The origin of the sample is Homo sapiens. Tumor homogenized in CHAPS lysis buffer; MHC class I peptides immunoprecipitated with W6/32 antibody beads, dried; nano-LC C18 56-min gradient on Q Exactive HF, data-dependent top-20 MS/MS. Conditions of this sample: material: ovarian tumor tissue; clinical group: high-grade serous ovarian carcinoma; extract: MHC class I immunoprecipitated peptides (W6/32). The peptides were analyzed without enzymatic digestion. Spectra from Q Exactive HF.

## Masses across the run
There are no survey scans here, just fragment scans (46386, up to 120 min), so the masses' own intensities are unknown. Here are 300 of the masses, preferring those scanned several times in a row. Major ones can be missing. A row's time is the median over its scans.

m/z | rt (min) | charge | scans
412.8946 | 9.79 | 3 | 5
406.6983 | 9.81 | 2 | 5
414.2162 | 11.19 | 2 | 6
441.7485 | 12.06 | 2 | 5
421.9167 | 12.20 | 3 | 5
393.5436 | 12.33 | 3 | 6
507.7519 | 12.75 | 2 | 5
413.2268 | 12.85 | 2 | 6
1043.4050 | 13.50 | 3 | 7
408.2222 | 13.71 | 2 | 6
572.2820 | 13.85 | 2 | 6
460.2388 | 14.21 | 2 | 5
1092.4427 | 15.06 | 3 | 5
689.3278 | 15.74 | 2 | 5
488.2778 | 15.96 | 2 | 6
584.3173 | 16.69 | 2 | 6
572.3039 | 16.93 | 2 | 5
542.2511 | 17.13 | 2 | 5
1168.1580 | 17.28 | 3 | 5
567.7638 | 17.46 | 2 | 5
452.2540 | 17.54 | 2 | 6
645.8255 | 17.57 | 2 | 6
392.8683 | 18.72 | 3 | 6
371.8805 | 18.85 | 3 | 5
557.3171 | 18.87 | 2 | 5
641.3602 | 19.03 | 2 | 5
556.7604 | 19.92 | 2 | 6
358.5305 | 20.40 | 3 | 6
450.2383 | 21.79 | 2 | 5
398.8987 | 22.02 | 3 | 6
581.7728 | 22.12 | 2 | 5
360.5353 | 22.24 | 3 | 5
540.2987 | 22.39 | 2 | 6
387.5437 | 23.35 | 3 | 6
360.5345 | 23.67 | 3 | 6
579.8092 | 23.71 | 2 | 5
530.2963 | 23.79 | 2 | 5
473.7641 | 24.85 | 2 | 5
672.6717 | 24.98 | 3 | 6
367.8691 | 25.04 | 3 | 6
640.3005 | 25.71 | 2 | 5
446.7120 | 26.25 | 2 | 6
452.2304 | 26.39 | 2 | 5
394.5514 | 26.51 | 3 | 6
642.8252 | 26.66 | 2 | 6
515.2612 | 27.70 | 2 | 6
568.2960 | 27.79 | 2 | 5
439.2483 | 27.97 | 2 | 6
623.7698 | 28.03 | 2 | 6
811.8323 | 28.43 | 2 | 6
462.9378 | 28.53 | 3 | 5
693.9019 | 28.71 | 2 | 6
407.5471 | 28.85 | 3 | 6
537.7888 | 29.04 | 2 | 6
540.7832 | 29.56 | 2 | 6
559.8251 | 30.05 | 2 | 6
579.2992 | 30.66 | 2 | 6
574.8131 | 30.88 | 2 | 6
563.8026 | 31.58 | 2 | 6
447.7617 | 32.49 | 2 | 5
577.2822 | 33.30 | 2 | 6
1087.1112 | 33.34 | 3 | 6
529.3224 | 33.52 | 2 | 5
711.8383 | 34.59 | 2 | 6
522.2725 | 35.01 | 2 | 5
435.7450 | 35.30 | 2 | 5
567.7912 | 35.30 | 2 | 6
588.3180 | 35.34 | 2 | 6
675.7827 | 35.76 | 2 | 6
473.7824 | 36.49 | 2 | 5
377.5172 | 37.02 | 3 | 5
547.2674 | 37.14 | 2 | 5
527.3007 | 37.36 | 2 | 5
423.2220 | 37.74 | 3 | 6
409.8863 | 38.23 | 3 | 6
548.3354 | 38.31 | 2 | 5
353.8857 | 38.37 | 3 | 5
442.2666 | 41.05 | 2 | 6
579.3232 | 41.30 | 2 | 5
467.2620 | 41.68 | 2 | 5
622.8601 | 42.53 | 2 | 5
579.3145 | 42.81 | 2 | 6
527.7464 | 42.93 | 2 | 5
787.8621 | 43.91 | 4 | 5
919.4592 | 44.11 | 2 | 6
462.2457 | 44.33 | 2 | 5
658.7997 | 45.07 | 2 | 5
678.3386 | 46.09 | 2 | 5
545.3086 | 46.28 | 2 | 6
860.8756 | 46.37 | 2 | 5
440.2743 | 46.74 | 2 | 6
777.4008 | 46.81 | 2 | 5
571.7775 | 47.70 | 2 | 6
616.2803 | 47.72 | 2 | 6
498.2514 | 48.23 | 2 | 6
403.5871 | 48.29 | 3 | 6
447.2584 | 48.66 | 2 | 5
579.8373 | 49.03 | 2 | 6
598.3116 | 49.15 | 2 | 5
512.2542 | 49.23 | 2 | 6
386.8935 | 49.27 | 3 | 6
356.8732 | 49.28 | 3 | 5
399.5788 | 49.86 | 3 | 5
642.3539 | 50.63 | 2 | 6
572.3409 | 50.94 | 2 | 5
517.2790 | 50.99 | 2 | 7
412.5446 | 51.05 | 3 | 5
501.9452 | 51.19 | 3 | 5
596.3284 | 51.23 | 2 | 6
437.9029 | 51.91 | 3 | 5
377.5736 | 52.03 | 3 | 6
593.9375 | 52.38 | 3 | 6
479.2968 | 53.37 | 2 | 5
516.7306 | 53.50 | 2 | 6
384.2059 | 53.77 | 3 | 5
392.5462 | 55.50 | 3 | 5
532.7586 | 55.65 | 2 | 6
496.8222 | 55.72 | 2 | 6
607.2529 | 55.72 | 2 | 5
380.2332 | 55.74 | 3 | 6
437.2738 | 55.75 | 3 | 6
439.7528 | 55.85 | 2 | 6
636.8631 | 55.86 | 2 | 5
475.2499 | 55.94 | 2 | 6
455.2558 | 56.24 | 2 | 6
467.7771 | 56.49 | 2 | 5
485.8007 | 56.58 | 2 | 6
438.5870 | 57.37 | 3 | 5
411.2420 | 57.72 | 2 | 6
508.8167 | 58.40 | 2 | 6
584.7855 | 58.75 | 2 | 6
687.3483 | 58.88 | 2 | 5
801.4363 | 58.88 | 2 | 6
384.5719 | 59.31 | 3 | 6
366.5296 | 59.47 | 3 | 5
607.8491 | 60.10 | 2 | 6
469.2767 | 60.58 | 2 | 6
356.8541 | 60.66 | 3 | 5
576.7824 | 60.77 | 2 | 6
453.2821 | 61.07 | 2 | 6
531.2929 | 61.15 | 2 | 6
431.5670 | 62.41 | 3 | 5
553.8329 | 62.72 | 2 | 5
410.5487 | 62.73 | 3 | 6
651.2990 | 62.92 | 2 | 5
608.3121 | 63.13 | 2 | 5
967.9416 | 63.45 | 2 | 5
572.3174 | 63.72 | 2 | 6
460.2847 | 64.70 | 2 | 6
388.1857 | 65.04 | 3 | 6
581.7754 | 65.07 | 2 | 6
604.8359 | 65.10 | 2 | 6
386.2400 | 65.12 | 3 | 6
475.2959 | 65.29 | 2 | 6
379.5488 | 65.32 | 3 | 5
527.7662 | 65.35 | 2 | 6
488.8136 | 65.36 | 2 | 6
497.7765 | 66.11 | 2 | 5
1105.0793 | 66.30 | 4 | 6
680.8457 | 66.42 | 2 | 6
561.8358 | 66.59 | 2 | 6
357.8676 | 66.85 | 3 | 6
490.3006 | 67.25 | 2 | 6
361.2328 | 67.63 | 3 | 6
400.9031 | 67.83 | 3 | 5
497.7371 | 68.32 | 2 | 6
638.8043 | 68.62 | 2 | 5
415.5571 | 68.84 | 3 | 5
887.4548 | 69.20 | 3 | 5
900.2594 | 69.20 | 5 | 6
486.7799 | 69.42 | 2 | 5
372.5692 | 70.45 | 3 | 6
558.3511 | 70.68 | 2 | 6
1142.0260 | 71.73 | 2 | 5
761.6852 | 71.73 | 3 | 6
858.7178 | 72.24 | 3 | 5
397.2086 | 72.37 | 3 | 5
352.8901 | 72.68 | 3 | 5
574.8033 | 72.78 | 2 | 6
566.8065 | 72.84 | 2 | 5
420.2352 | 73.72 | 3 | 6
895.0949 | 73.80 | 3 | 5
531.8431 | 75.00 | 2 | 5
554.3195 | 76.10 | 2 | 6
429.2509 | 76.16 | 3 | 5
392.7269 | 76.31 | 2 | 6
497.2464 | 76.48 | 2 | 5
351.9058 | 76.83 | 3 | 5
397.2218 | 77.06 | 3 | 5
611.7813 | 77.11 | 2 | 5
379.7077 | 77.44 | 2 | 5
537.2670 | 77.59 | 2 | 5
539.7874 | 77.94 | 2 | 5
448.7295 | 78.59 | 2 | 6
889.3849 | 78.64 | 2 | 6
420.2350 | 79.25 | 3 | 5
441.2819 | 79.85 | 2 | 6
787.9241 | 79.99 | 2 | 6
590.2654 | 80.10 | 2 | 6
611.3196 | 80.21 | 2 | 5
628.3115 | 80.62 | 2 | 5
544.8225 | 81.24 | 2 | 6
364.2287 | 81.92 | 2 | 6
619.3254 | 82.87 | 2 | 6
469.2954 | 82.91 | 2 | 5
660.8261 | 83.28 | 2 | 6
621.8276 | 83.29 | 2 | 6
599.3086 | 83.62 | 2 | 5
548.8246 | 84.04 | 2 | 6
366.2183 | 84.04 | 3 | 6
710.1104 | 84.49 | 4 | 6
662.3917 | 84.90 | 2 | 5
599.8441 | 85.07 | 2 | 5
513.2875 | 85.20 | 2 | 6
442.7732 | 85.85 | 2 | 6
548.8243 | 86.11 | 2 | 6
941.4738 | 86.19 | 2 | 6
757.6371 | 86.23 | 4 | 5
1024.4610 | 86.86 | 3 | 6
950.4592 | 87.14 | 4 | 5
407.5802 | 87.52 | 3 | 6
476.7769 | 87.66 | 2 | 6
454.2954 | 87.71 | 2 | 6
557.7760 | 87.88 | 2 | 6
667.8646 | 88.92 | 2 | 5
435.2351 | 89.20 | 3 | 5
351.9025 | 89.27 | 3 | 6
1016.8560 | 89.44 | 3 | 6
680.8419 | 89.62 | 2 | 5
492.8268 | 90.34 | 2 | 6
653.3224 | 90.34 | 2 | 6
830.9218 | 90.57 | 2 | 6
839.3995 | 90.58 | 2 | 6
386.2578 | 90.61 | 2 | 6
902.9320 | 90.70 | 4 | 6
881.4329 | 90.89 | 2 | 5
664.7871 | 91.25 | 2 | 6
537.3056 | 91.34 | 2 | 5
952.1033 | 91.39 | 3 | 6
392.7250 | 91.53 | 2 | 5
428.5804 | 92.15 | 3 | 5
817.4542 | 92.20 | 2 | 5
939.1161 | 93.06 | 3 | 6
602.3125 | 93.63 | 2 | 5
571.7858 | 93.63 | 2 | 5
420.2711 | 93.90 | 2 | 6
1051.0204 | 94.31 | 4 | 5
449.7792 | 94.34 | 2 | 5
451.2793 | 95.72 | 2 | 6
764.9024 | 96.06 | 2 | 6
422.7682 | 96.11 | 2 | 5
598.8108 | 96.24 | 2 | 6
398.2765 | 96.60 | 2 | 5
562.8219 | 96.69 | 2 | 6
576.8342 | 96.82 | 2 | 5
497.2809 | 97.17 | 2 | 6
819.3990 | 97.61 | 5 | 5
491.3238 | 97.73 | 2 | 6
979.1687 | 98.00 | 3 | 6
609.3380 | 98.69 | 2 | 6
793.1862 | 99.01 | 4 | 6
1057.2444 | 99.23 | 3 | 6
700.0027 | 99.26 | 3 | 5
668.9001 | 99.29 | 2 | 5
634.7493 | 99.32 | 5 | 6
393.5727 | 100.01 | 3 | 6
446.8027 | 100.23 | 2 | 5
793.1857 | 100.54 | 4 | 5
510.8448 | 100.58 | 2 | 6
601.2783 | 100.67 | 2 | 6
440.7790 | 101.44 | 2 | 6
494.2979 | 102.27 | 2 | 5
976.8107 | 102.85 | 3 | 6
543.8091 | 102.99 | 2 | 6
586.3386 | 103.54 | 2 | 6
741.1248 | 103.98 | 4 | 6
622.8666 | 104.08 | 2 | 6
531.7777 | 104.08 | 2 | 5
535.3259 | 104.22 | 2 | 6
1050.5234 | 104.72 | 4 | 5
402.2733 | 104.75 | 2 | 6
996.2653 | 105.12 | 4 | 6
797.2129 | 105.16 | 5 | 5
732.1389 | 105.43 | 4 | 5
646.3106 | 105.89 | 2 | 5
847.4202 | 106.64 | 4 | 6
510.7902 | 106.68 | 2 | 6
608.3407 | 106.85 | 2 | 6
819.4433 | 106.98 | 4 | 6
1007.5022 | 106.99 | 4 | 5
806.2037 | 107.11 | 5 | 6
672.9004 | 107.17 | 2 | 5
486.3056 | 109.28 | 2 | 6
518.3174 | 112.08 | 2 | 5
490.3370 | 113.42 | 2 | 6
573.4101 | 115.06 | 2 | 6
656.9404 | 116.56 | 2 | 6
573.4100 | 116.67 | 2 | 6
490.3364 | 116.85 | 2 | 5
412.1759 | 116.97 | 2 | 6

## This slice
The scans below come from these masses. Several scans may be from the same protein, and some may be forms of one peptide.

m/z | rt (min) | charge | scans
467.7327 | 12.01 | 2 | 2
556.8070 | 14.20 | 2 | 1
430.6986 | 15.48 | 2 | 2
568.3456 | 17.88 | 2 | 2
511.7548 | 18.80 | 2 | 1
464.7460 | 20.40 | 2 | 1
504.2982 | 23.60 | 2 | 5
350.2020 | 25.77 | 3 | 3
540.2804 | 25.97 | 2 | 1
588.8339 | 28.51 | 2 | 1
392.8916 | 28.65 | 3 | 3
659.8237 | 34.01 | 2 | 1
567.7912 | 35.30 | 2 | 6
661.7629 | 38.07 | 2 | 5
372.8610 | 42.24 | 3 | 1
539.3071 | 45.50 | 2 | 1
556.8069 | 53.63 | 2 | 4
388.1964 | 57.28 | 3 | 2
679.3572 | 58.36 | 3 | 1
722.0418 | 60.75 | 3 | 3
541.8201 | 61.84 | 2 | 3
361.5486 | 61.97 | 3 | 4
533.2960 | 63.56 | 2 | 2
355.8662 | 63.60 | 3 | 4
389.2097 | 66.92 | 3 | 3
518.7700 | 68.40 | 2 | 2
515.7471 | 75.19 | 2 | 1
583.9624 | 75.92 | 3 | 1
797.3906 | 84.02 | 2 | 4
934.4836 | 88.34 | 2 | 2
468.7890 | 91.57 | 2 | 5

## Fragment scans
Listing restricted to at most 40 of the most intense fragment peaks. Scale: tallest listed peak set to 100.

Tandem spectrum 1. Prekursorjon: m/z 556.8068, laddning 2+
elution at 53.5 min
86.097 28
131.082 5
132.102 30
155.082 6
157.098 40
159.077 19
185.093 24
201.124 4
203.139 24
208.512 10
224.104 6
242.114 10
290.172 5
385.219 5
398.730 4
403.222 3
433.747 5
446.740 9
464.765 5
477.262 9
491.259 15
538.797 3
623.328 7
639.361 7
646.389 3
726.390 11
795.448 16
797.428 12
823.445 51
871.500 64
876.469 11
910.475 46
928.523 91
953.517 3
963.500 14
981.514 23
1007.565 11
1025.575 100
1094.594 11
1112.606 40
Leading candidate: SPGPQRSLSAL (confidence 99%)
Source protein: Neuronal pentraxin receptor (NPTXR, O95502)
Peaks accounted for:
1025.575 y_10
928.523 y_9
871.500 y_8
823.445 b_8
910.475 b_9
157.098 a_2
1112.606 precursor
132.102 y_1
86.097 L/I immonium
203.139 y_2
185.093 b_2
981.514 b_10
159.077 internal SA
795.448 a_8
491.259 b_10(2+)
963.500 b_10-H2O
1007.565 y_10-H2O
242.114 b_3
446.740 b_9-H2O(2+)
623.328 b_6
224.104 b_3-H2O
155.082 internal PG
290.172 y_3
464.765 y_9(2+)
131.082 internal SA-CO
201.124 internal SL
953.517 a_10
646.389 y_6
403.222 b_8-H2O(2+)

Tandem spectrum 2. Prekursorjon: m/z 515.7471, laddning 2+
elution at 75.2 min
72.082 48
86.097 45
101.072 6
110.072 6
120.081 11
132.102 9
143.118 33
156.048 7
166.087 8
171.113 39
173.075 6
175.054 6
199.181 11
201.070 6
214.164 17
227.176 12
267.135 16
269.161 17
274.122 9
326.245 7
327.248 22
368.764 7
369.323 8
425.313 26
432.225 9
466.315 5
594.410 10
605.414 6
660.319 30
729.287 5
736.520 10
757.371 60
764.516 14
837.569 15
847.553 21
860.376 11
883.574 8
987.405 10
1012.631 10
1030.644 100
Leading candidate: VACPPMYHL (confidence 99%)
Source protein: Ubiquitin carboxyl-terminal hydrolase 10 (USP10, Q14694)
Peaks accounted for:
757.371 y_6
72.082 V immonium
86.097 L/I immonium
171.113 b_2
143.118 a_2
660.319 y_5
269.161 y_2
860.376 y_7
432.225 y_3
132.102 y_1
274.122 b_3
110.072 H immonium
175.054 internal AC
173.075 internal CP-CO
201.070 internal CP

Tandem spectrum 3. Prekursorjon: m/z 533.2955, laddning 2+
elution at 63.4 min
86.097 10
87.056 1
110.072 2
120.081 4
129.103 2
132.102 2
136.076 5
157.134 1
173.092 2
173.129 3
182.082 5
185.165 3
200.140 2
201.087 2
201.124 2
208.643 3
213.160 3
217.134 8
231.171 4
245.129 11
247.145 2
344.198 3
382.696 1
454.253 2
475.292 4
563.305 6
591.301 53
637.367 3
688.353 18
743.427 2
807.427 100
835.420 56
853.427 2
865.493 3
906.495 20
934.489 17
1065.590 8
Leading candidate: APREHPFVL (confidence 98%)
Source protein: General transcription factor IIF subunit 2 (GTF2F2, P13984)
Peaks accounted for:
807.427 a_7
835.420 b_7
591.301 b_5
906.495 a_8
688.353 b_6
934.489 b_8
245.129 internal PF
86.097 L/I immonium
1065.590 precursor
217.134 internal PF-CO
563.305 a_5
231.171 y_2
475.292 y_4
120.081 F immonium
344.198 internal PFV
213.160 y_2-H2O
110.072 H immonium
132.102 y_1
247.145 internal FV

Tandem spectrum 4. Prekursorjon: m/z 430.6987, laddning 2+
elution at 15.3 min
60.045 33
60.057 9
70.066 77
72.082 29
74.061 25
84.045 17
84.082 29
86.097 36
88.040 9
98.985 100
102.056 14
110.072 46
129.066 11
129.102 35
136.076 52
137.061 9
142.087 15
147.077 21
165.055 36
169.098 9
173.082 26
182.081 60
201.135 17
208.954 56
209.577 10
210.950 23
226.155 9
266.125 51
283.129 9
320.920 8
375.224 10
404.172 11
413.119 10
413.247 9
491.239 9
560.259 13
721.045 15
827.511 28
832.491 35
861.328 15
Leading candidate: AGHPAGSTY (confidence 99%)
Source protein: Autism susceptibility gene 2 protein (AUTS2, Q8WXX7)
Peaks accounted for:
70.066 P immonium
182.081 y_1
136.076 Y immonium
266.125 b_3
110.072 H immonium
60.045 S immonium
74.061 T immonium
560.259 b_7-H2O
129.066 b_2
283.129 y_2
491.239 b_6

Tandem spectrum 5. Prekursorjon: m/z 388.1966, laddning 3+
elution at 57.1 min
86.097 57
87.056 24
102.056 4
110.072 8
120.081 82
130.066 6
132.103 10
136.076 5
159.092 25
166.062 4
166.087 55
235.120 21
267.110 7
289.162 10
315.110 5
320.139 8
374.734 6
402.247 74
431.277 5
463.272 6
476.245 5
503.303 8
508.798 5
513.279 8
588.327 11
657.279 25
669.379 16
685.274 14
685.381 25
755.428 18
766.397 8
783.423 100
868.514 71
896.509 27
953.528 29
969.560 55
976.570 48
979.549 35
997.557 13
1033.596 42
Leading candidate: NPHEPWNRL (confidence 99%)
Source protein: Autism susceptibility gene 2 protein (AUTS2, Q8WXX7)
Peaks accounted for:
402.247 y_3
86.097 L/I immonium
685.381 y_5
159.092 W immonium
87.056 a_1
588.327 y_4
132.103 y_1
110.072 H immonium
476.245 y_7(2+)
102.056 E immonium
Likely co-fragmented peptide: RQLDRNLTF [z=3] - y_1 166.087, b_4 513.279, b_5 669.379, b_6 783.423, b_7 896.509, b_8 997.557

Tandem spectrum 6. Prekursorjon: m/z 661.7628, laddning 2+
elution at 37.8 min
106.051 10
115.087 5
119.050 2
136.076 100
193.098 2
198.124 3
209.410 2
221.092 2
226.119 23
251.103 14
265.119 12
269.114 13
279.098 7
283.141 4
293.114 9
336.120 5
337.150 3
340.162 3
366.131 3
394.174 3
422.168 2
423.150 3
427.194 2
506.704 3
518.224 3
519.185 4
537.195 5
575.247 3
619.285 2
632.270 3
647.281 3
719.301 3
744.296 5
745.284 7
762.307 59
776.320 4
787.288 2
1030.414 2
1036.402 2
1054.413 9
Leading candidate: YEPQGGSGYDYS (confidence 99%)
Source protein: Heterogeneous nuclear ribonucleoprotein K (HNRNPK, P61978)
Peaks accounted for:
136.076 Y immonium
226.119 internal PQ
251.103 y_2-H2O
269.114 y_2
265.119 a_2
106.051 y_1
293.114 b_2
1054.413 b_10
279.098 internal YD
336.120 internal GYD
283.141 internal PQG
776.320 b_8
366.131 y_3-H2O
518.224 b_4
423.150 internal SGYD
340.162 internal PQGG
719.301 b_7
575.247 b_5
632.270 b_6
198.124 internal PQ-CO
427.194 internal PQGGS
193.098 internal GY-CO
787.288 y_8-H2O
1030.414 y_10
221.092 internal GY
1036.402 b_10-H2O

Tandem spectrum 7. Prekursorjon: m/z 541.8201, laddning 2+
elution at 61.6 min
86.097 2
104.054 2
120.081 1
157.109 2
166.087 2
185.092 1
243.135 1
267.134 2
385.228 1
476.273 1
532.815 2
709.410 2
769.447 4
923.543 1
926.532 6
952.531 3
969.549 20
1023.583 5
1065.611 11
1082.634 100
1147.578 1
Leading candidate: RPAVERLEL (confidence 90%)
Source protein: Microtubule-actin cross-linking factor 1, isoforms 1/2/3/4/5 (MACF1, Q9UPN3)
Peaks accounted for:
1082.634 precursor
926.532 y_8
532.815 precursor-H2O(2+)
86.097 L/I immonium
709.410 b_6
243.135 y_2-H2O
476.273 b_8(2+)

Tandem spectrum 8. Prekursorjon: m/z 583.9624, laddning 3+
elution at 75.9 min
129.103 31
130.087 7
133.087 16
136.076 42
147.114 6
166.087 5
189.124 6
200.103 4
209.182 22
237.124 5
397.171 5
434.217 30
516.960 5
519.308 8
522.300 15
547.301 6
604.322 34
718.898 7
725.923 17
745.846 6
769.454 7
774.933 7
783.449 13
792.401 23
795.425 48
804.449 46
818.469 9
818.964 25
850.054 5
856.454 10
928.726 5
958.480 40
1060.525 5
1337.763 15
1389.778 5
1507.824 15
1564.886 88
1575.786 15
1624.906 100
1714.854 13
Leading candidate: RGGYIGSTYFERCLK (confidence 99%)
Source protein: NEDD8-conjugating enzyme Ubc12 (UBE2M, P61081)
Peaks accounted for:
795.425 y_6
136.076 Y immonium
958.480 y_7
604.322 b_6
129.103 y_1-H2O
434.217 b_4
792.401 b_8
1575.786 y_14-H2O
519.308 y_4
130.087 y_1-NH3
547.301 b_5
147.114 y_1
745.846 b_13(2+)

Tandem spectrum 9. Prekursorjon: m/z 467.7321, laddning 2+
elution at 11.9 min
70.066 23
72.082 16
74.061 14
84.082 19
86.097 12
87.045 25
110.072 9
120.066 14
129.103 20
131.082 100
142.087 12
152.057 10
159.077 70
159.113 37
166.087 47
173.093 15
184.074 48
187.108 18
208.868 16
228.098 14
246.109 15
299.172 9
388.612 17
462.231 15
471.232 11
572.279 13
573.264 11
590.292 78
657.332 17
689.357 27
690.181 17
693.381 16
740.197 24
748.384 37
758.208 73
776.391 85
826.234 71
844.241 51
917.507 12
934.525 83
Leading candidate: SASVQRADT (confidence 98%)
Source protein: AN1-type zinc finger protein 5 (ZFAND5, O76080)
Peaks accounted for:
131.082 a_2
776.391 y_7
590.292 y_5
159.077 b_2
689.357 y_6
72.082 V immonium
462.231 y_4
246.109 b_3
74.061 T immonium
120.066 y_1
228.098 b_3-H2O
572.279 y_5-H2O
573.264 y_5-NH3
471.232 internal QRAD

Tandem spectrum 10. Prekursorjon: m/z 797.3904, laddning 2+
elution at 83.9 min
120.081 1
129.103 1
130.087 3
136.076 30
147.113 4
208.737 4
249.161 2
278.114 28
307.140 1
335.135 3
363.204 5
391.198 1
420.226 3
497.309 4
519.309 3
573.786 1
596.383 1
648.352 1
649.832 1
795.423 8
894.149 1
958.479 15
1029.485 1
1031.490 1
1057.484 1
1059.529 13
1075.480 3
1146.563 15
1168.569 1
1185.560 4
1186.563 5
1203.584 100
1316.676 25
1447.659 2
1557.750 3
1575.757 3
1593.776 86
Relative to scan 8, this peptide measures about 156.10 Da lighter. Recurring here: that scan's y_1, y_4, y_6 and y_7. Moved by the same mass: that scan's b_4 to 278.114 (b_3 here), b_5 to 391.198 (b_4 here).
Leading candidate: GGYIGSTYFERCLK (confidence 99%)
Source protein: NEDD8-conjugating enzyme Ubc12 (UBE2M, P61081)
Peaks accounted for:
1203.584 y_10
1593.776 precursor
136.076 Y immonium
278.114 b_3
1316.676 y_11
958.479 y_7
1146.563 y_9
1059.529 y_8
795.423 y_6
363.204 y_3
1186.563 y_10-NH3
147.113 y_1
1185.560 y_10-H2O
519.309 y_4
1075.480 b_10
130.087 y_1-NH3
1447.659 b_13
129.103 y_1-H2O
573.786 y_9(2+)
648.352 y_5
649.832 y_11-H2O(2+)
120.081 F immonium
391.198 b_4

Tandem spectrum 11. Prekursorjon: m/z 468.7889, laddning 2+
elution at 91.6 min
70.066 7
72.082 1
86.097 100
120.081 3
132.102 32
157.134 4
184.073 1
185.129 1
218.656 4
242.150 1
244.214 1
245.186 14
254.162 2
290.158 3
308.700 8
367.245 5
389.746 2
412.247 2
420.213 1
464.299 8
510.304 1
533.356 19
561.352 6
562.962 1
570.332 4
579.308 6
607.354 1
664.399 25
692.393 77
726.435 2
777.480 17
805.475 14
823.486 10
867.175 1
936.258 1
Leading candidate: LPRPPMLL (confidence 99%)
Source protein: Beta-hexosaminidase subunit beta (HEXB, P07686)
Peaks accounted for:
86.097 L/I immonium
692.393 b_6
132.102 y_1
664.399 a_6
533.356 a_5
777.480 a_7
245.186 y_2
805.475 b_7
823.486 y_7
464.299 b_4
70.066 P immonium
579.308 internal PRPPM
561.352 b_5
367.245 b_3
570.332 y_5
254.162 internal PR
726.435 y_6
412.247 y_7(2+)

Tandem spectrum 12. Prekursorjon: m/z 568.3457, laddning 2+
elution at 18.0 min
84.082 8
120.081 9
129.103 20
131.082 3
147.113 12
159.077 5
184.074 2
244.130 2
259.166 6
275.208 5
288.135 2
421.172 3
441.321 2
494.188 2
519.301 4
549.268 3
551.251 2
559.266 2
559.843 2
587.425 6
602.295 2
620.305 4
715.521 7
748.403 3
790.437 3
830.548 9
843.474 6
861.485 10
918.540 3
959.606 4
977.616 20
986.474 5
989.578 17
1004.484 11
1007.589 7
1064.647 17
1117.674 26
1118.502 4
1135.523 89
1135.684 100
Leading candidate: ASFDKAKLKK (confidence 99%)
Source protein: Thymosin beta-10 (TMSB10, P63313)
Peaks accounted for:
1135.684 precursor
129.103 y_1-H2O
977.616 y_8
989.578 b_9
1064.647 y_9
147.113 y_1
861.485 b_8
830.548 y_7
120.081 F immonium
84.082 K-NH3 immonium
715.521 y_6
843.474 b_8-H2O
587.425 y_5
275.208 y_2
159.077 b_2
620.305 b_6
959.606 y_8-H2O
421.172 b_4
549.268 b_5
131.082 a_2
748.403 b_7
441.321 internal KAKL
288.135 b_3-H2O
602.295 b_6-H2O

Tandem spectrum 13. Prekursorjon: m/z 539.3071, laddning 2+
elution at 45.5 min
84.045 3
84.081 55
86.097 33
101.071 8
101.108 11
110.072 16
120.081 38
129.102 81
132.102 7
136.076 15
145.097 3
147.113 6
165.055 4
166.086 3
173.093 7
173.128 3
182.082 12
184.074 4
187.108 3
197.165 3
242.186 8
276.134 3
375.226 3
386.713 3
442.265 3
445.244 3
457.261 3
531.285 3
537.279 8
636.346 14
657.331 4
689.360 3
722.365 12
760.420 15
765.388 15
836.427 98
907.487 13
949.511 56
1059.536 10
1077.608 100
Leading candidate: KLAEVSQRF (confidence 99%)
Source protein: Microtubule-actin cross-linking factor 1, isoforms 1/2/3/4/5 (MACF1, Q9UPN3)
Peaks accounted for:
1077.608 precursor
836.427 y_7
949.511 y_8
84.081 K-NH3 immonium
120.081 F immonium
86.097 L/I immonium
765.388 y_6
636.346 y_5
101.108 a_1
537.279 y_4
242.186 b_2
101.071 Q immonium
187.108 internal VS
84.045 E-H2O immonium
166.086 y_1
442.265 b_4

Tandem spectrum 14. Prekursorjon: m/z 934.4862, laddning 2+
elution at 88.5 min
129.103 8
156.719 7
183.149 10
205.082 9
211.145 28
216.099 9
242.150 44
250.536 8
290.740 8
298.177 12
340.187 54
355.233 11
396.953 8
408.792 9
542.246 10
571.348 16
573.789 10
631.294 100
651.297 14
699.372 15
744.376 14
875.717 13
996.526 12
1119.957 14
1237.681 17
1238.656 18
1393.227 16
Leading candidate: LQLPSPTATSQLPLESDA (confidence 90%)
Source protein: Heterogeneous nuclear ribonucleoprotein K (HNRNPK, P61978)
Peaks accounted for:
631.294 y_6
340.187 internal PLE
242.150 b_2
211.145 internal LP
1237.681 b_12
744.376 y_7
298.177 internal LPS
355.233 b_3
542.246 internal PLESD
183.149 internal LP-CO
216.099 internal SQ
205.082 y_2

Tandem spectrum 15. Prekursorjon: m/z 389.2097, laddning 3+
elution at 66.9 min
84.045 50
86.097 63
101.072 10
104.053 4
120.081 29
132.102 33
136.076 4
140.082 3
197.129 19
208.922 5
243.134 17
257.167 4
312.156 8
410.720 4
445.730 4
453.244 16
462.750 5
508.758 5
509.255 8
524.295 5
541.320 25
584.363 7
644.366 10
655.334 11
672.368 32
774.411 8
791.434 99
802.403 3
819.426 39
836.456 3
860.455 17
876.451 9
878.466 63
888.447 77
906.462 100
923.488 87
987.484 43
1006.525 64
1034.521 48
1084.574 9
Leading candidate: RVREMFSQL (confidence 99%)
Source protein: Microtubule-actin cross-linking factor 1, isoforms 1/2/3/4/5 (MACF1, Q9UPN3)
Peaks accounted for:
906.462 b_7
791.434 a_6
888.447 b_7-H2O
1006.525 a_8
86.097 L/I immonium
878.466 a_7
84.045 E-H2O immonium
1034.521 b_8
819.426 b_6
132.102 y_1
672.368 b_5
120.081 F immonium
541.320 b_4
243.134 y_2-NH3
655.334 b_5-NH3
644.366 a_5
101.072 Q immonium
509.255 b_8-NH3(2+)
508.758 b_8-H2O(2+)
524.295 b_4-NH3
104.053 M immonium
802.403 b_6-NH3

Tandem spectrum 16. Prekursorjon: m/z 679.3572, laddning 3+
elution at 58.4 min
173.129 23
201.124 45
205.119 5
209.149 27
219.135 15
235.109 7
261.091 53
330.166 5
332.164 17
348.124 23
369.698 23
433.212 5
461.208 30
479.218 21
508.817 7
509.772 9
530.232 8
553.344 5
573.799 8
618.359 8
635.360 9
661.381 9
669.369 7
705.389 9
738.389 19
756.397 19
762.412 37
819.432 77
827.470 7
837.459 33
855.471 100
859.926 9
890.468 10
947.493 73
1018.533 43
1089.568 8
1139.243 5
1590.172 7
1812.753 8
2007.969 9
Leading candidate: RPVSSAASVYAGAGGSGSRISV (confidence 99%)
Source protein: Keratin, type I cytoskeletal 18 (KRT18, P05783) (or a close relative)
Peaks accounted for:
855.471 b_9
819.432 y_9
947.493 y_11
201.124 internal IS
1018.533 b_10
762.412 y_8
837.459 b_9-H2O
173.129 internal IS-CO
369.698 b_8-H2O(2+)
738.389 b_8-H2O
756.397 b_8
890.468 y_10
859.926 b_19(2+)
509.772 b_10(2+)
705.389 y_7
573.799 b_12(2+)
1089.568 b_11
618.359 y_6
669.369 b_7
827.470 a_9
235.109 internal YA
205.119 y_2

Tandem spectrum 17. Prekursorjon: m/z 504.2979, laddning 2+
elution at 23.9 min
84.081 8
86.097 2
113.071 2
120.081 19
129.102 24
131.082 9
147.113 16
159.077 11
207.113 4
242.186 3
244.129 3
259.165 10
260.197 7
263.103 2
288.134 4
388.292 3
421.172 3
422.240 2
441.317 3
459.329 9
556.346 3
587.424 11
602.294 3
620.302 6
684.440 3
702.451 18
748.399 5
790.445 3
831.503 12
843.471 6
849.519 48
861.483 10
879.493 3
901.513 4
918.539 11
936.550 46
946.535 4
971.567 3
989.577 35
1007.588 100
Compared with scan 12, this peptide measures about 128.10 Da lighter. Recurring here: scan 12's b_2, b_4, b_6, b_7, b_8 and y_1. Shifted by that mass: scan 12's y_5 to 459.329 (y_4 here), y_6 to 587.424 (y_5 here), y_7 to 702.451 (y_6 here), y_8 to 849.519 (y_7 here), y_9 to 936.550 (y_8 here).
Leading candidate: ASFDKAKLK (confidence 99%)
Source protein: Thymosin beta-10 (TMSB10, P63313)
Peaks accounted for:
1007.588 precursor
849.519 y_7
936.550 y_8
129.102 y_1-H2O
120.081 F immonium
702.451 y_6
147.113 y_1
831.503 y_7-H2O
918.539 y_8-H2O
587.424 y_5
159.077 b_2
861.483 b_8
459.329 y_4
131.082 a_2
84.081 K-NH3 immonium
260.197 y_2
843.471 b_8-H2O
620.302 b_6
748.399 b_7
288.134 b_3-H2O
421.172 b_4
441.317 y_4-H2O
388.292 y_3
684.440 y_6-H2O
602.294 b_6-H2O
242.186 y_2-H2O
244.129 internal DK
422.240 b_8-H2O(2+)
263.103 internal FD
86.097 L/I immonium

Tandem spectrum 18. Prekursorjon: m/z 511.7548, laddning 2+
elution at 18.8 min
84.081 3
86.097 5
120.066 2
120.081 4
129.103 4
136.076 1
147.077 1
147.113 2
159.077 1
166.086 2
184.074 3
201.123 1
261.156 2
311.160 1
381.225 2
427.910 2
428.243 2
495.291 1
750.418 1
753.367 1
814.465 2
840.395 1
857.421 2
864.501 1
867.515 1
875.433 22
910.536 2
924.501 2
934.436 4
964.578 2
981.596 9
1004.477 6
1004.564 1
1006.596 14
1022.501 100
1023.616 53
Leading candidate: APRDRSSSF (confidence 60%)
Source protein: Protein Shroom3 (SHROOM3, Q8TF72), if the peptide is right
Peaks accounted for:
1022.501 precursor
120.081 F immonium
934.436 y_8-NH3
857.421 b_8
166.086 y_1
840.395 b_8-NH3
753.367 b_7-NH3

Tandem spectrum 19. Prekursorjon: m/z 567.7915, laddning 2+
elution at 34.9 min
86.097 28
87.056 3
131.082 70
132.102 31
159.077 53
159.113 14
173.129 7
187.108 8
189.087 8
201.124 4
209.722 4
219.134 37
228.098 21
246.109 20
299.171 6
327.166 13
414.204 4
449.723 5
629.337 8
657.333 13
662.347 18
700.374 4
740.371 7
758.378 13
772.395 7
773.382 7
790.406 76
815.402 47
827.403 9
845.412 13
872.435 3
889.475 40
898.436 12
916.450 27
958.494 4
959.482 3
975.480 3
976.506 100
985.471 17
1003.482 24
Against scan 9, this peptide measures about 200.12 Da heavier. Recurring here: that scan's b_2 and b_3. Shifted by that mass: that scan's y_4 to 662.347 (y_6 here), y_5 to 790.406 (y_7 here), y_6 to 889.475 (y_8 here), y_7 to 976.506 (y_9 here).
Leading candidate: SASVQRADTSL (confidence 99%)
Source protein: AN1-type zinc finger protein 5 (ZFAND5, O76080)
Peaks accounted for:
976.506 y_9
790.406 y_7
131.082 a_2
159.077 b_2
815.402 b_8
889.475 y_8
219.134 y_2
132.102 y_1
86.097 L/I immonium
916.450 b_9
1003.482 b_10
228.098 b_3-H2O
246.109 b_3
662.347 y_6
985.471 b_10-H2O
159.113 internal SV-CO
327.166 b_4-H2O
898.436 b_9-H2O
187.108 internal SV
629.337 b_6
189.087 internal TS
772.395 y_7-H2O
773.382 y_7-NH3
449.723 b_9-H2O(2+)
201.124 y_2-H2O
958.494 y_9-H2O
700.374 b_7
959.482 y_9-NH3

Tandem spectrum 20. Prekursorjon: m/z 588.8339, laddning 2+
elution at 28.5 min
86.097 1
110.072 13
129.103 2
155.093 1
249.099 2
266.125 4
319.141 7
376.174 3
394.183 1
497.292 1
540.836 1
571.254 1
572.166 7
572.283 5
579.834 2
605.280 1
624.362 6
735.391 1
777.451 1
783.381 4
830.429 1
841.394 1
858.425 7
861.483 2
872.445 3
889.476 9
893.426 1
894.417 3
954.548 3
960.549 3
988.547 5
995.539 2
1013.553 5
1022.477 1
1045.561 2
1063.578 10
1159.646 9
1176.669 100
Leading candidate: RPRPSSAHVGL (confidence 90%)
Source protein: Protein Shroom3 (SHROOM3, Q8TF72)
Peaks accounted for:
110.072 H immonium
889.476 b_8
988.547 b_9
872.445 b_8-NH3
960.549 a_9
861.483 a_8
1045.561 b_10
579.834 precursor-H2O(2+)
735.391 b_7-NH3
86.097 L/I immonium
Likely co-fragmented peptide: HQQPNPGVHY [z=2] - b_2 266.125, y_2 319.141, b_3 394.183, y_5 572.283, b_5 605.280, y_7 783.381, b_8 858.425

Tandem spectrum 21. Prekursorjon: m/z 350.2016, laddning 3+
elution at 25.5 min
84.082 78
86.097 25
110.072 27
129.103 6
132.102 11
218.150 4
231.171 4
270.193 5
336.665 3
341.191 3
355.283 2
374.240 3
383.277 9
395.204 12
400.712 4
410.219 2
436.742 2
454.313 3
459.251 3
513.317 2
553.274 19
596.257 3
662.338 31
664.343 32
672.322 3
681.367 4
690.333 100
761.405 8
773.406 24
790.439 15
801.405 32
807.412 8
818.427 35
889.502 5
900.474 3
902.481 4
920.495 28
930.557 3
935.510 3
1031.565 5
Leading candidate: KVGAGGGHPGVI (confidence 85%)
Peaks accounted for:
84.082 K-NH3 immonium
818.427 b_10
801.405 b_10-NH3
920.495 y_11
110.072 H immonium
86.097 L/I immonium
132.102 y_1
761.405 b_9
231.171 y_2
400.712 b_10-H2O(2+)
459.251 b_11(2+)
900.474 b_11-NH3
Likely co-fragmented peptide: PRSPDHVLK [z=3] - b_3 341.191, b_5 553.274, b_6 690.333, b_8 902.481

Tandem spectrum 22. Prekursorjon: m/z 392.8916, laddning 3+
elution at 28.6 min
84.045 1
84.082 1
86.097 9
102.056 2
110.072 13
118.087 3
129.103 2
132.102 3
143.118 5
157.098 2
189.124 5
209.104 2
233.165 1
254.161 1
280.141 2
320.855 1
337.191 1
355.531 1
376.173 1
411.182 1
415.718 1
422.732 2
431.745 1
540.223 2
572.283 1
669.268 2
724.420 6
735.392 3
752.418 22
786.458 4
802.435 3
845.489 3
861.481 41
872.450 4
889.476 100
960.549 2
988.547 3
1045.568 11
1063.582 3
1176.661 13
Same neutral mass as scan 20, in a different charge state and at about the same time. Recurring here: that scan's b_8, b_9 and b_10.
Leading candidate: RPRPSSAHVGL (confidence 99%)
Source protein: Protein Shroom3 (SHROOM3, Q8TF72)
Peaks accounted for:
889.476 b_8
861.481 a_8
752.418 b_7
110.072 H immonium
1176.661 precursor
1045.568 b_10
86.097 L/I immonium
724.420 a_7
189.124 y_2
872.450 b_8-NH3
132.102 y_1
988.547 b_9
735.392 b_7-NH3
129.103 internal VG-CO
157.098 internal VG
960.549 a_9
209.104 internal AH
254.161 b_2

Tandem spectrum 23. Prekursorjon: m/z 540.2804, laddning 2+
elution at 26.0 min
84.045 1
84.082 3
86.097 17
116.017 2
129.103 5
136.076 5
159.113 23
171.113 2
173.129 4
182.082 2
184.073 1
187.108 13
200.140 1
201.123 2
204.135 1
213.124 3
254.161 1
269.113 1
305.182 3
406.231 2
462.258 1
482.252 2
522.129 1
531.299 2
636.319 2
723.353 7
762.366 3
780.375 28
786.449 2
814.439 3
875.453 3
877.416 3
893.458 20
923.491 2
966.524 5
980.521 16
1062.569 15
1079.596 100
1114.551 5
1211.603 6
Leading candidate: SVIGSTETTGK (confidence 99%)
Source protein: Roquin-2 (RC3H2, Q9HBD1)
Peaks accounted for:
780.375 y_8
159.113 a_2
893.458 y_9
86.097 L/I immonium
187.108 b_2
723.353 y_7
129.103 y_1-H2O
84.082 K-NH3 immonium
875.453 y_9-H2O
305.182 y_3
762.366 y_8-H2O
406.231 y_4
636.319 y_6
204.135 y_2
84.045 E-H2O immonium

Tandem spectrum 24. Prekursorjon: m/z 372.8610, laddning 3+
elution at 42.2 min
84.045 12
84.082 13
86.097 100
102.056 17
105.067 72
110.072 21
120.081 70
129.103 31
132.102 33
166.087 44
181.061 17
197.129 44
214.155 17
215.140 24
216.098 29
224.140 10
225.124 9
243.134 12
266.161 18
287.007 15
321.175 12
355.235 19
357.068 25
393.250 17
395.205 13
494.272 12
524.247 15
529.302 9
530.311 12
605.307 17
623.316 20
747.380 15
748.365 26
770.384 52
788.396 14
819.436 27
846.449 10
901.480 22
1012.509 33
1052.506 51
Leading candidate: SQIEEHKVF (confidence 99%)
Source protein: Microtubule-actin cross-linking factor 1, isoforms 1/2/3/4/5 (MACF1, Q9UPN3)
Peaks accounted for:
86.097 L/I immonium
120.081 F immonium
770.384 y_6-H2O
197.129 y_3(2+)
166.087 y_1
1012.509 y_8-NH3
216.098 b_2
215.140 internal IE-CO
901.480 y_7
110.072 H immonium
266.161 internal HK
102.056 E immonium
393.250 y_3
524.247 internal EEHK
788.396 y_6
84.082 K-NH3 immonium
395.205 internal EHK
494.272 internal EHKV
84.045 E-H2O immonium
243.134 internal IE
530.311 y_4
321.175 y_5-H2O(2+)
225.124 internal IE-H2O

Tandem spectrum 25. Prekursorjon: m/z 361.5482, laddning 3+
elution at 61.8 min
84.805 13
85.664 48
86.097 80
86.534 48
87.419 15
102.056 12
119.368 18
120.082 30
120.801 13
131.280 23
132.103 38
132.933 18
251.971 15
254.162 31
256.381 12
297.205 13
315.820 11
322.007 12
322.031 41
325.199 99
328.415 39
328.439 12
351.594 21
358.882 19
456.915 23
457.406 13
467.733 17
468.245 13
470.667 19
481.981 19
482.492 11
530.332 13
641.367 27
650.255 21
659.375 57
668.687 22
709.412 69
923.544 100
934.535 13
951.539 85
Leading candidate: RPAVERLEL (confidence 99%)
Source protein: Microtubule-actin cross-linking factor 1, isoforms 1/2/3/4/5 (MACF1, Q9UPN3)
Peaks accounted for:
923.544 a_8
325.199 b_3
951.539 b_8
86.097 L/I immonium
709.412 b_6
659.375 y_5
132.103 y_1
254.162 b_2
641.367 y_5-H2O
297.205 a_3
530.332 y_4
102.056 E immonium

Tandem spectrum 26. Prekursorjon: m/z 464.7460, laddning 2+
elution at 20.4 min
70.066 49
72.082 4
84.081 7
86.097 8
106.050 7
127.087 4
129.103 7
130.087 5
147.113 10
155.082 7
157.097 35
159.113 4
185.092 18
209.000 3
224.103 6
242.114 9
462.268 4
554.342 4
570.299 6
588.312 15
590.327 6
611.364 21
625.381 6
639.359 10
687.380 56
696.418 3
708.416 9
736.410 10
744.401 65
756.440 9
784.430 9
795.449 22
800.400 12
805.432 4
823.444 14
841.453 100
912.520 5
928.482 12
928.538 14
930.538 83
Against scan 1, this peptide measures about 184.12 Da lighter. Shared peaks include scan 1's b_2, b_3 and b_8. Moved by the same mass: scan 1's y_3 to 106.050 (y_1 here), y_6 to 462.268 (y_4 here), y_8 to 687.380 (y_6 here), y_9 to 744.401 (y_7 here), y_10 to 841.453 (y_8 here).
Leading candidate: SPGPQRSLS (confidence 99%)
Source protein: Neuronal pentraxin receptor (NPTXR, O95502)
Peaks accounted for:
841.453 y_8
744.401 y_7
687.380 y_6
70.066 P immonium
157.097 a_2
795.449 a_8
185.092 b_2
823.444 b_8
928.482 precursor
242.114 b_3
86.097 L/I immonium
106.050 y_1
155.082 internal PG
224.103 b_3-H2O
590.327 y_5
805.432 b_8-H2O
462.268 y_4
127.087 internal PG-CO

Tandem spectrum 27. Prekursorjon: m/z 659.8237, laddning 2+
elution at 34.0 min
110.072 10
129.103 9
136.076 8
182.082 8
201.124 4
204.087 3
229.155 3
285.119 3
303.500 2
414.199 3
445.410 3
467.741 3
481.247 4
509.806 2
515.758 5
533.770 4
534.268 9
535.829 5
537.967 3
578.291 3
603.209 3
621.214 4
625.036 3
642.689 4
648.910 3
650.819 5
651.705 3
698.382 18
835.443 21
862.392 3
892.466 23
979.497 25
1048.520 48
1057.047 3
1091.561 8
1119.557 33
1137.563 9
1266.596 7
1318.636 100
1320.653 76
Leading candidate: RVAELEHGSSAY (confidence 99%)
Source protein: Neuronal pentraxin receptor (NPTXR, O95502)
Peaks accounted for:
1318.636 precursor
1048.520 b_10-H2O
1119.557 b_11-H2O
979.497 b_9
892.466 b_8
835.443 b_7
698.382 b_6
110.072 H immonium
1137.563 b_11
136.076 Y immonium
182.082 y_1
650.819 precursor-H2O(2+)
481.247 b_9-H2O(2+)
533.770 b_10(2+)

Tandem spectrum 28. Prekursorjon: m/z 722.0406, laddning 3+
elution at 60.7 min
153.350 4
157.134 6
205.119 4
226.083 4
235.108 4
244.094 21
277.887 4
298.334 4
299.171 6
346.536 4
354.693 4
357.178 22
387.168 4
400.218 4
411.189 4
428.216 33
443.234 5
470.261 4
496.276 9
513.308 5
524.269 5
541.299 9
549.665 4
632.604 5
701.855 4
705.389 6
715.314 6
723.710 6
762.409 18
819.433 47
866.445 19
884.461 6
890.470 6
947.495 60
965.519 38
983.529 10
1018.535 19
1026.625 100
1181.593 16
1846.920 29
Relative to scan 16, this peptide measures about 128.05 Da heavier. Shared peaks include that scan's y_2, y_7, y_8, y_9, y_10 and y_11. Moved by the same mass: scan 16's b_8 to 884.461 (b_10 here), b_9 to 983.529 (b_11 here).
Leading candidate: GARPVSSAASVYAGAGGSGSRISV (confidence 90%)
Source protein: Keratin, type I cytoskeletal 18 (KRT18, P05783) (or a close relative)
Peaks accounted for:
947.495 y_11
819.433 y_9
965.519 b_11-H2O
1846.920 b_21
866.445 b_10-H2O
1018.535 y_12
762.409 y_8
1181.593 y_13
983.529 b_11
890.470 y_10
705.389 y_7
884.461 b_10
701.855 b_16(2+)
354.693 b_8-H2O(2+)
235.108 internal YA
205.119 y_2

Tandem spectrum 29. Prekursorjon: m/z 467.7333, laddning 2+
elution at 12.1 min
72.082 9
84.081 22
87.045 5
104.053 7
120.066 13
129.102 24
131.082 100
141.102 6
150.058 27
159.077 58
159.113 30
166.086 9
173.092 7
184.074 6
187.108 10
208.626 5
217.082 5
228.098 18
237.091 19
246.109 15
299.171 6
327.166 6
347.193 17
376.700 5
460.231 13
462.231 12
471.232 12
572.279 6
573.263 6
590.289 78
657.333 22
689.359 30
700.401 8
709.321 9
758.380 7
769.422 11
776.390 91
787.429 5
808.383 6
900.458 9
The same precursor as scan 9 and at about the same time. The peaks in common include scan 9's b_2, b_3, y_1, y_4, y_5, y_6 and y_7.
Leading candidate: SASVQRADT (confidence 99%)
Source protein: AN1-type zinc finger protein 5 (ZFAND5, O76080)
Peaks accounted for:
131.082 a_2
776.390 y_7
590.289 y_5
159.077 b_2
159.113 internal SV-CO
689.359 y_6
228.098 b_3-H2O
246.109 b_3
120.066 y_1
462.231 y_4
471.232 internal QRAD
187.108 internal SV
72.082 V immonium
758.380 y_7-H2O
572.279 y_5-H2O
327.166 b_4-H2O
573.263 y_5-NH3
217.082 y_2-H2O

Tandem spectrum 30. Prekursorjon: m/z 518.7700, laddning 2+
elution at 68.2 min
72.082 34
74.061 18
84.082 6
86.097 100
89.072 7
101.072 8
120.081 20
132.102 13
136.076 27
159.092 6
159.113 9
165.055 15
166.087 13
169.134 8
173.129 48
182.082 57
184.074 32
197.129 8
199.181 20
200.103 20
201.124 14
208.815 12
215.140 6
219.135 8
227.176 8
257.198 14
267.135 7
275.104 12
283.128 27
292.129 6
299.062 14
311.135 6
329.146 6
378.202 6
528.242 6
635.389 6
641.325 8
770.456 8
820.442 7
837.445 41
Leading candidate: AQAGAEILTY (confidence 95%)
Source protein: Deaminated glutathione amidase (NIT1, Q86X76)
Peaks accounted for:
86.097 L/I immonium
182.082 y_1
837.445 y_8
283.128 y_2
136.076 Y immonium
200.103 b_2
199.181 internal IL-CO
74.061 T immonium
197.129 internal LT-H2O
227.176 internal IL
641.325 b_7
101.072 Q immonium
311.135 b_4-NH3
329.146 internal AGAE
215.140 internal LT
528.242 b_6
378.202 y_3-H2O

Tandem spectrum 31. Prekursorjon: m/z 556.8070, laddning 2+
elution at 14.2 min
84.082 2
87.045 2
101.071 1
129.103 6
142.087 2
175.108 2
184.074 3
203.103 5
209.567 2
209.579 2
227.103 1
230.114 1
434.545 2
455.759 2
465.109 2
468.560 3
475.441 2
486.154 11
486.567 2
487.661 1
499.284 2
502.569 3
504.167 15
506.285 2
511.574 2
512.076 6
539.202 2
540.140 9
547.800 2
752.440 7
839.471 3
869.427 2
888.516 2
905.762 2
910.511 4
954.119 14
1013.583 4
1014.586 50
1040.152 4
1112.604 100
Leading candidate: TTASPRTPGPK (confidence 90%)
Source protein: Microtubule-actin cross-linking factor 1, isoforms 1/2/3/4/5 (MACF1, Q9UPN3)
Peaks accounted for:
1112.604 precursor
752.440 y_7
129.103 y_1-H2O
203.103 b_2
910.511 y_9
839.471 y_8
175.108 a_2
506.285 y_10(2+)
547.800 precursor-H2O(2+)
84.082 K-NH3 immonium
499.284 y_5
455.759 y_9(2+)

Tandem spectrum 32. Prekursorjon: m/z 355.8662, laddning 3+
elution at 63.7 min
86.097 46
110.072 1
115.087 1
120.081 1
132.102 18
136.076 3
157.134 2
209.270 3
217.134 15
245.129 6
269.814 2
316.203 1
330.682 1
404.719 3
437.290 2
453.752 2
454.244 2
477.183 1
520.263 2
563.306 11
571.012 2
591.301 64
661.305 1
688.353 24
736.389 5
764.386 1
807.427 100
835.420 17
Same neutral mass as scan 3, in a different charge state and at about the same time. The peaks in common include that scan's b_5, b_6, b_7 and y_1.
Leading candidate: APREHPFVL (confidence 99%)
Source protein: General transcription factor IIF subunit 2 (GTF2F2, P13984)
Peaks accounted for:
807.427 a_7
591.301 b_5
86.097 L/I immonium
688.353 b_6
132.102 y_1
835.420 b_7
217.134 internal PF-CO
563.306 a_5
245.129 internal PF
520.263 internal PREH
454.244 b_4
764.386 internal PREHPF
120.081 F immonium
110.072 H immonium

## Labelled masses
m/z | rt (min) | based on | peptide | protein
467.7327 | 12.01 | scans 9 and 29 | SASVQRADT | ZFAND5
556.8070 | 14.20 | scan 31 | TTASPRTPGPK | MACF1
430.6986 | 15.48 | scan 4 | AGHPAGSTY | AUTS2
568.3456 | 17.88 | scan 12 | ASFDKAKLKK | TMSB10
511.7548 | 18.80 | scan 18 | APRDRSSSF (uncertain) | SHROOM3, if the peptide is right
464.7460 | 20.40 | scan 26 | SPGPQRSLS | NPTXR
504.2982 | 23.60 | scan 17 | ASFDKAKLK | TMSB10
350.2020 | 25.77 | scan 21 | KVGAGGGHPGVI | -
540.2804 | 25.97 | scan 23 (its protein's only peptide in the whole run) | SVIGSTETTGK | RC3H2 (rests on one peptide)
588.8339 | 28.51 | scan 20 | RPRPSSAHVGL | SHROOM3
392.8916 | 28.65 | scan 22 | RPRPSSAHVGL | SHROOM3
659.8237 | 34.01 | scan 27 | RVAELEHGSSAY | NPTXR
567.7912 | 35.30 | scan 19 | SASVQRADTSL | ZFAND5
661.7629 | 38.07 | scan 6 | YEPQGGSGYDYS | HNRNPK
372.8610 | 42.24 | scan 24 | SQIEEHKVF | MACF1
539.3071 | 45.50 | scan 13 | KLAEVSQRF | MACF1
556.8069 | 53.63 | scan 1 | SPGPQRSLSAL | NPTXR
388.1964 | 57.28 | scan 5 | NPHEPWNRL | AUTS2
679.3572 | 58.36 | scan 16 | RPVSSAASVYAGAGGSGSRISV | KRT18 (or a close relative)
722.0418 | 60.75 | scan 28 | GARPVSSAASVYAGAGGSGSRISV | KRT18 (or a close relative)
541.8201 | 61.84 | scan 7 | RPAVERLEL | MACF1
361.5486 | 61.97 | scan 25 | RPAVERLEL | MACF1
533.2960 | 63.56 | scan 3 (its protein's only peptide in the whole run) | APREHPFVL | GTF2F2 (rests on one peptide)
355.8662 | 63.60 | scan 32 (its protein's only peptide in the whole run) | APREHPFVL | GTF2F2 (rests on one peptide)
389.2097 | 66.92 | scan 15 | RVREMFSQL | MACF1
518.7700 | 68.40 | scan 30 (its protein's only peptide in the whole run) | AQAGAEILTY | NIT1 (rests on one peptide)
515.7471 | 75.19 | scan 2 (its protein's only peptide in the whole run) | VACPPMYHL | USP10 (rests on one peptide)
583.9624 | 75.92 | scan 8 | RGGYIGSTYFERCLK | UBE2M
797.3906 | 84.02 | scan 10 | GGYIGSTYFERCLK | UBE2M
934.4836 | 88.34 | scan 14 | LQLPSPTATSQLPLESDA | HNRNPK
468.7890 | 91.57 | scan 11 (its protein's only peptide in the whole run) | LPRPPMLL | HEXB (rests on one peptide)

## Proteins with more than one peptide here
- Scans 1, 26 and 27: 3 peptides of Neuronal pentraxin receptor (NPTXR, O95502). These scans cover residues 52-62 and 277-288 of its 500 residues.
- Scans 4 and 5: 2 peptides of Autism susceptibility gene 2 protein (AUTS2, Q8WXX7). These scans cover residues 480-488 and 788-796 of its 1259 residues.
- Scans 6 and 14: 2 peptides of Heterogeneous nuclear ribonucleoprotein K (HNRNPK, P61978). These scans cover residues 112-129 and 361-372 of its 463 residues.
- Scans 7, 13, 15, 24, 25 and 31: 5 peptides of Microtubule-actin cross-linking factor 1, isoforms 1/2/3/4/5 (MACF1, Q9UPN3). These scans cover residues 420-428, 4194-4202, 5132-5140, 6480-6488 and 7377-7387 of its 7388 residues.
- Scans 8 and 10: 2 peptides of NEDD8-conjugating enzyme Ubc12 (UBE2M, P61081). These scans cover residues 169-183 of its 183 residues.
- Scans 9, 19 and 29: 2 peptides of AN1-type zinc finger protein 5 (ZFAND5, O76080). These scans cover residues 63-73 of its 213 residues.
- Scans 12 and 17: 2 peptides of Thymosin beta-10 (TMSB10, P63313). These scans cover residues 11-20 of its 44 residues.
- Scans 16 and 28: 2 peptides of Keratin, type I cytoskeletal 18 (KRT18, P05783). These scans cover residues 25-48 of its 430 residues.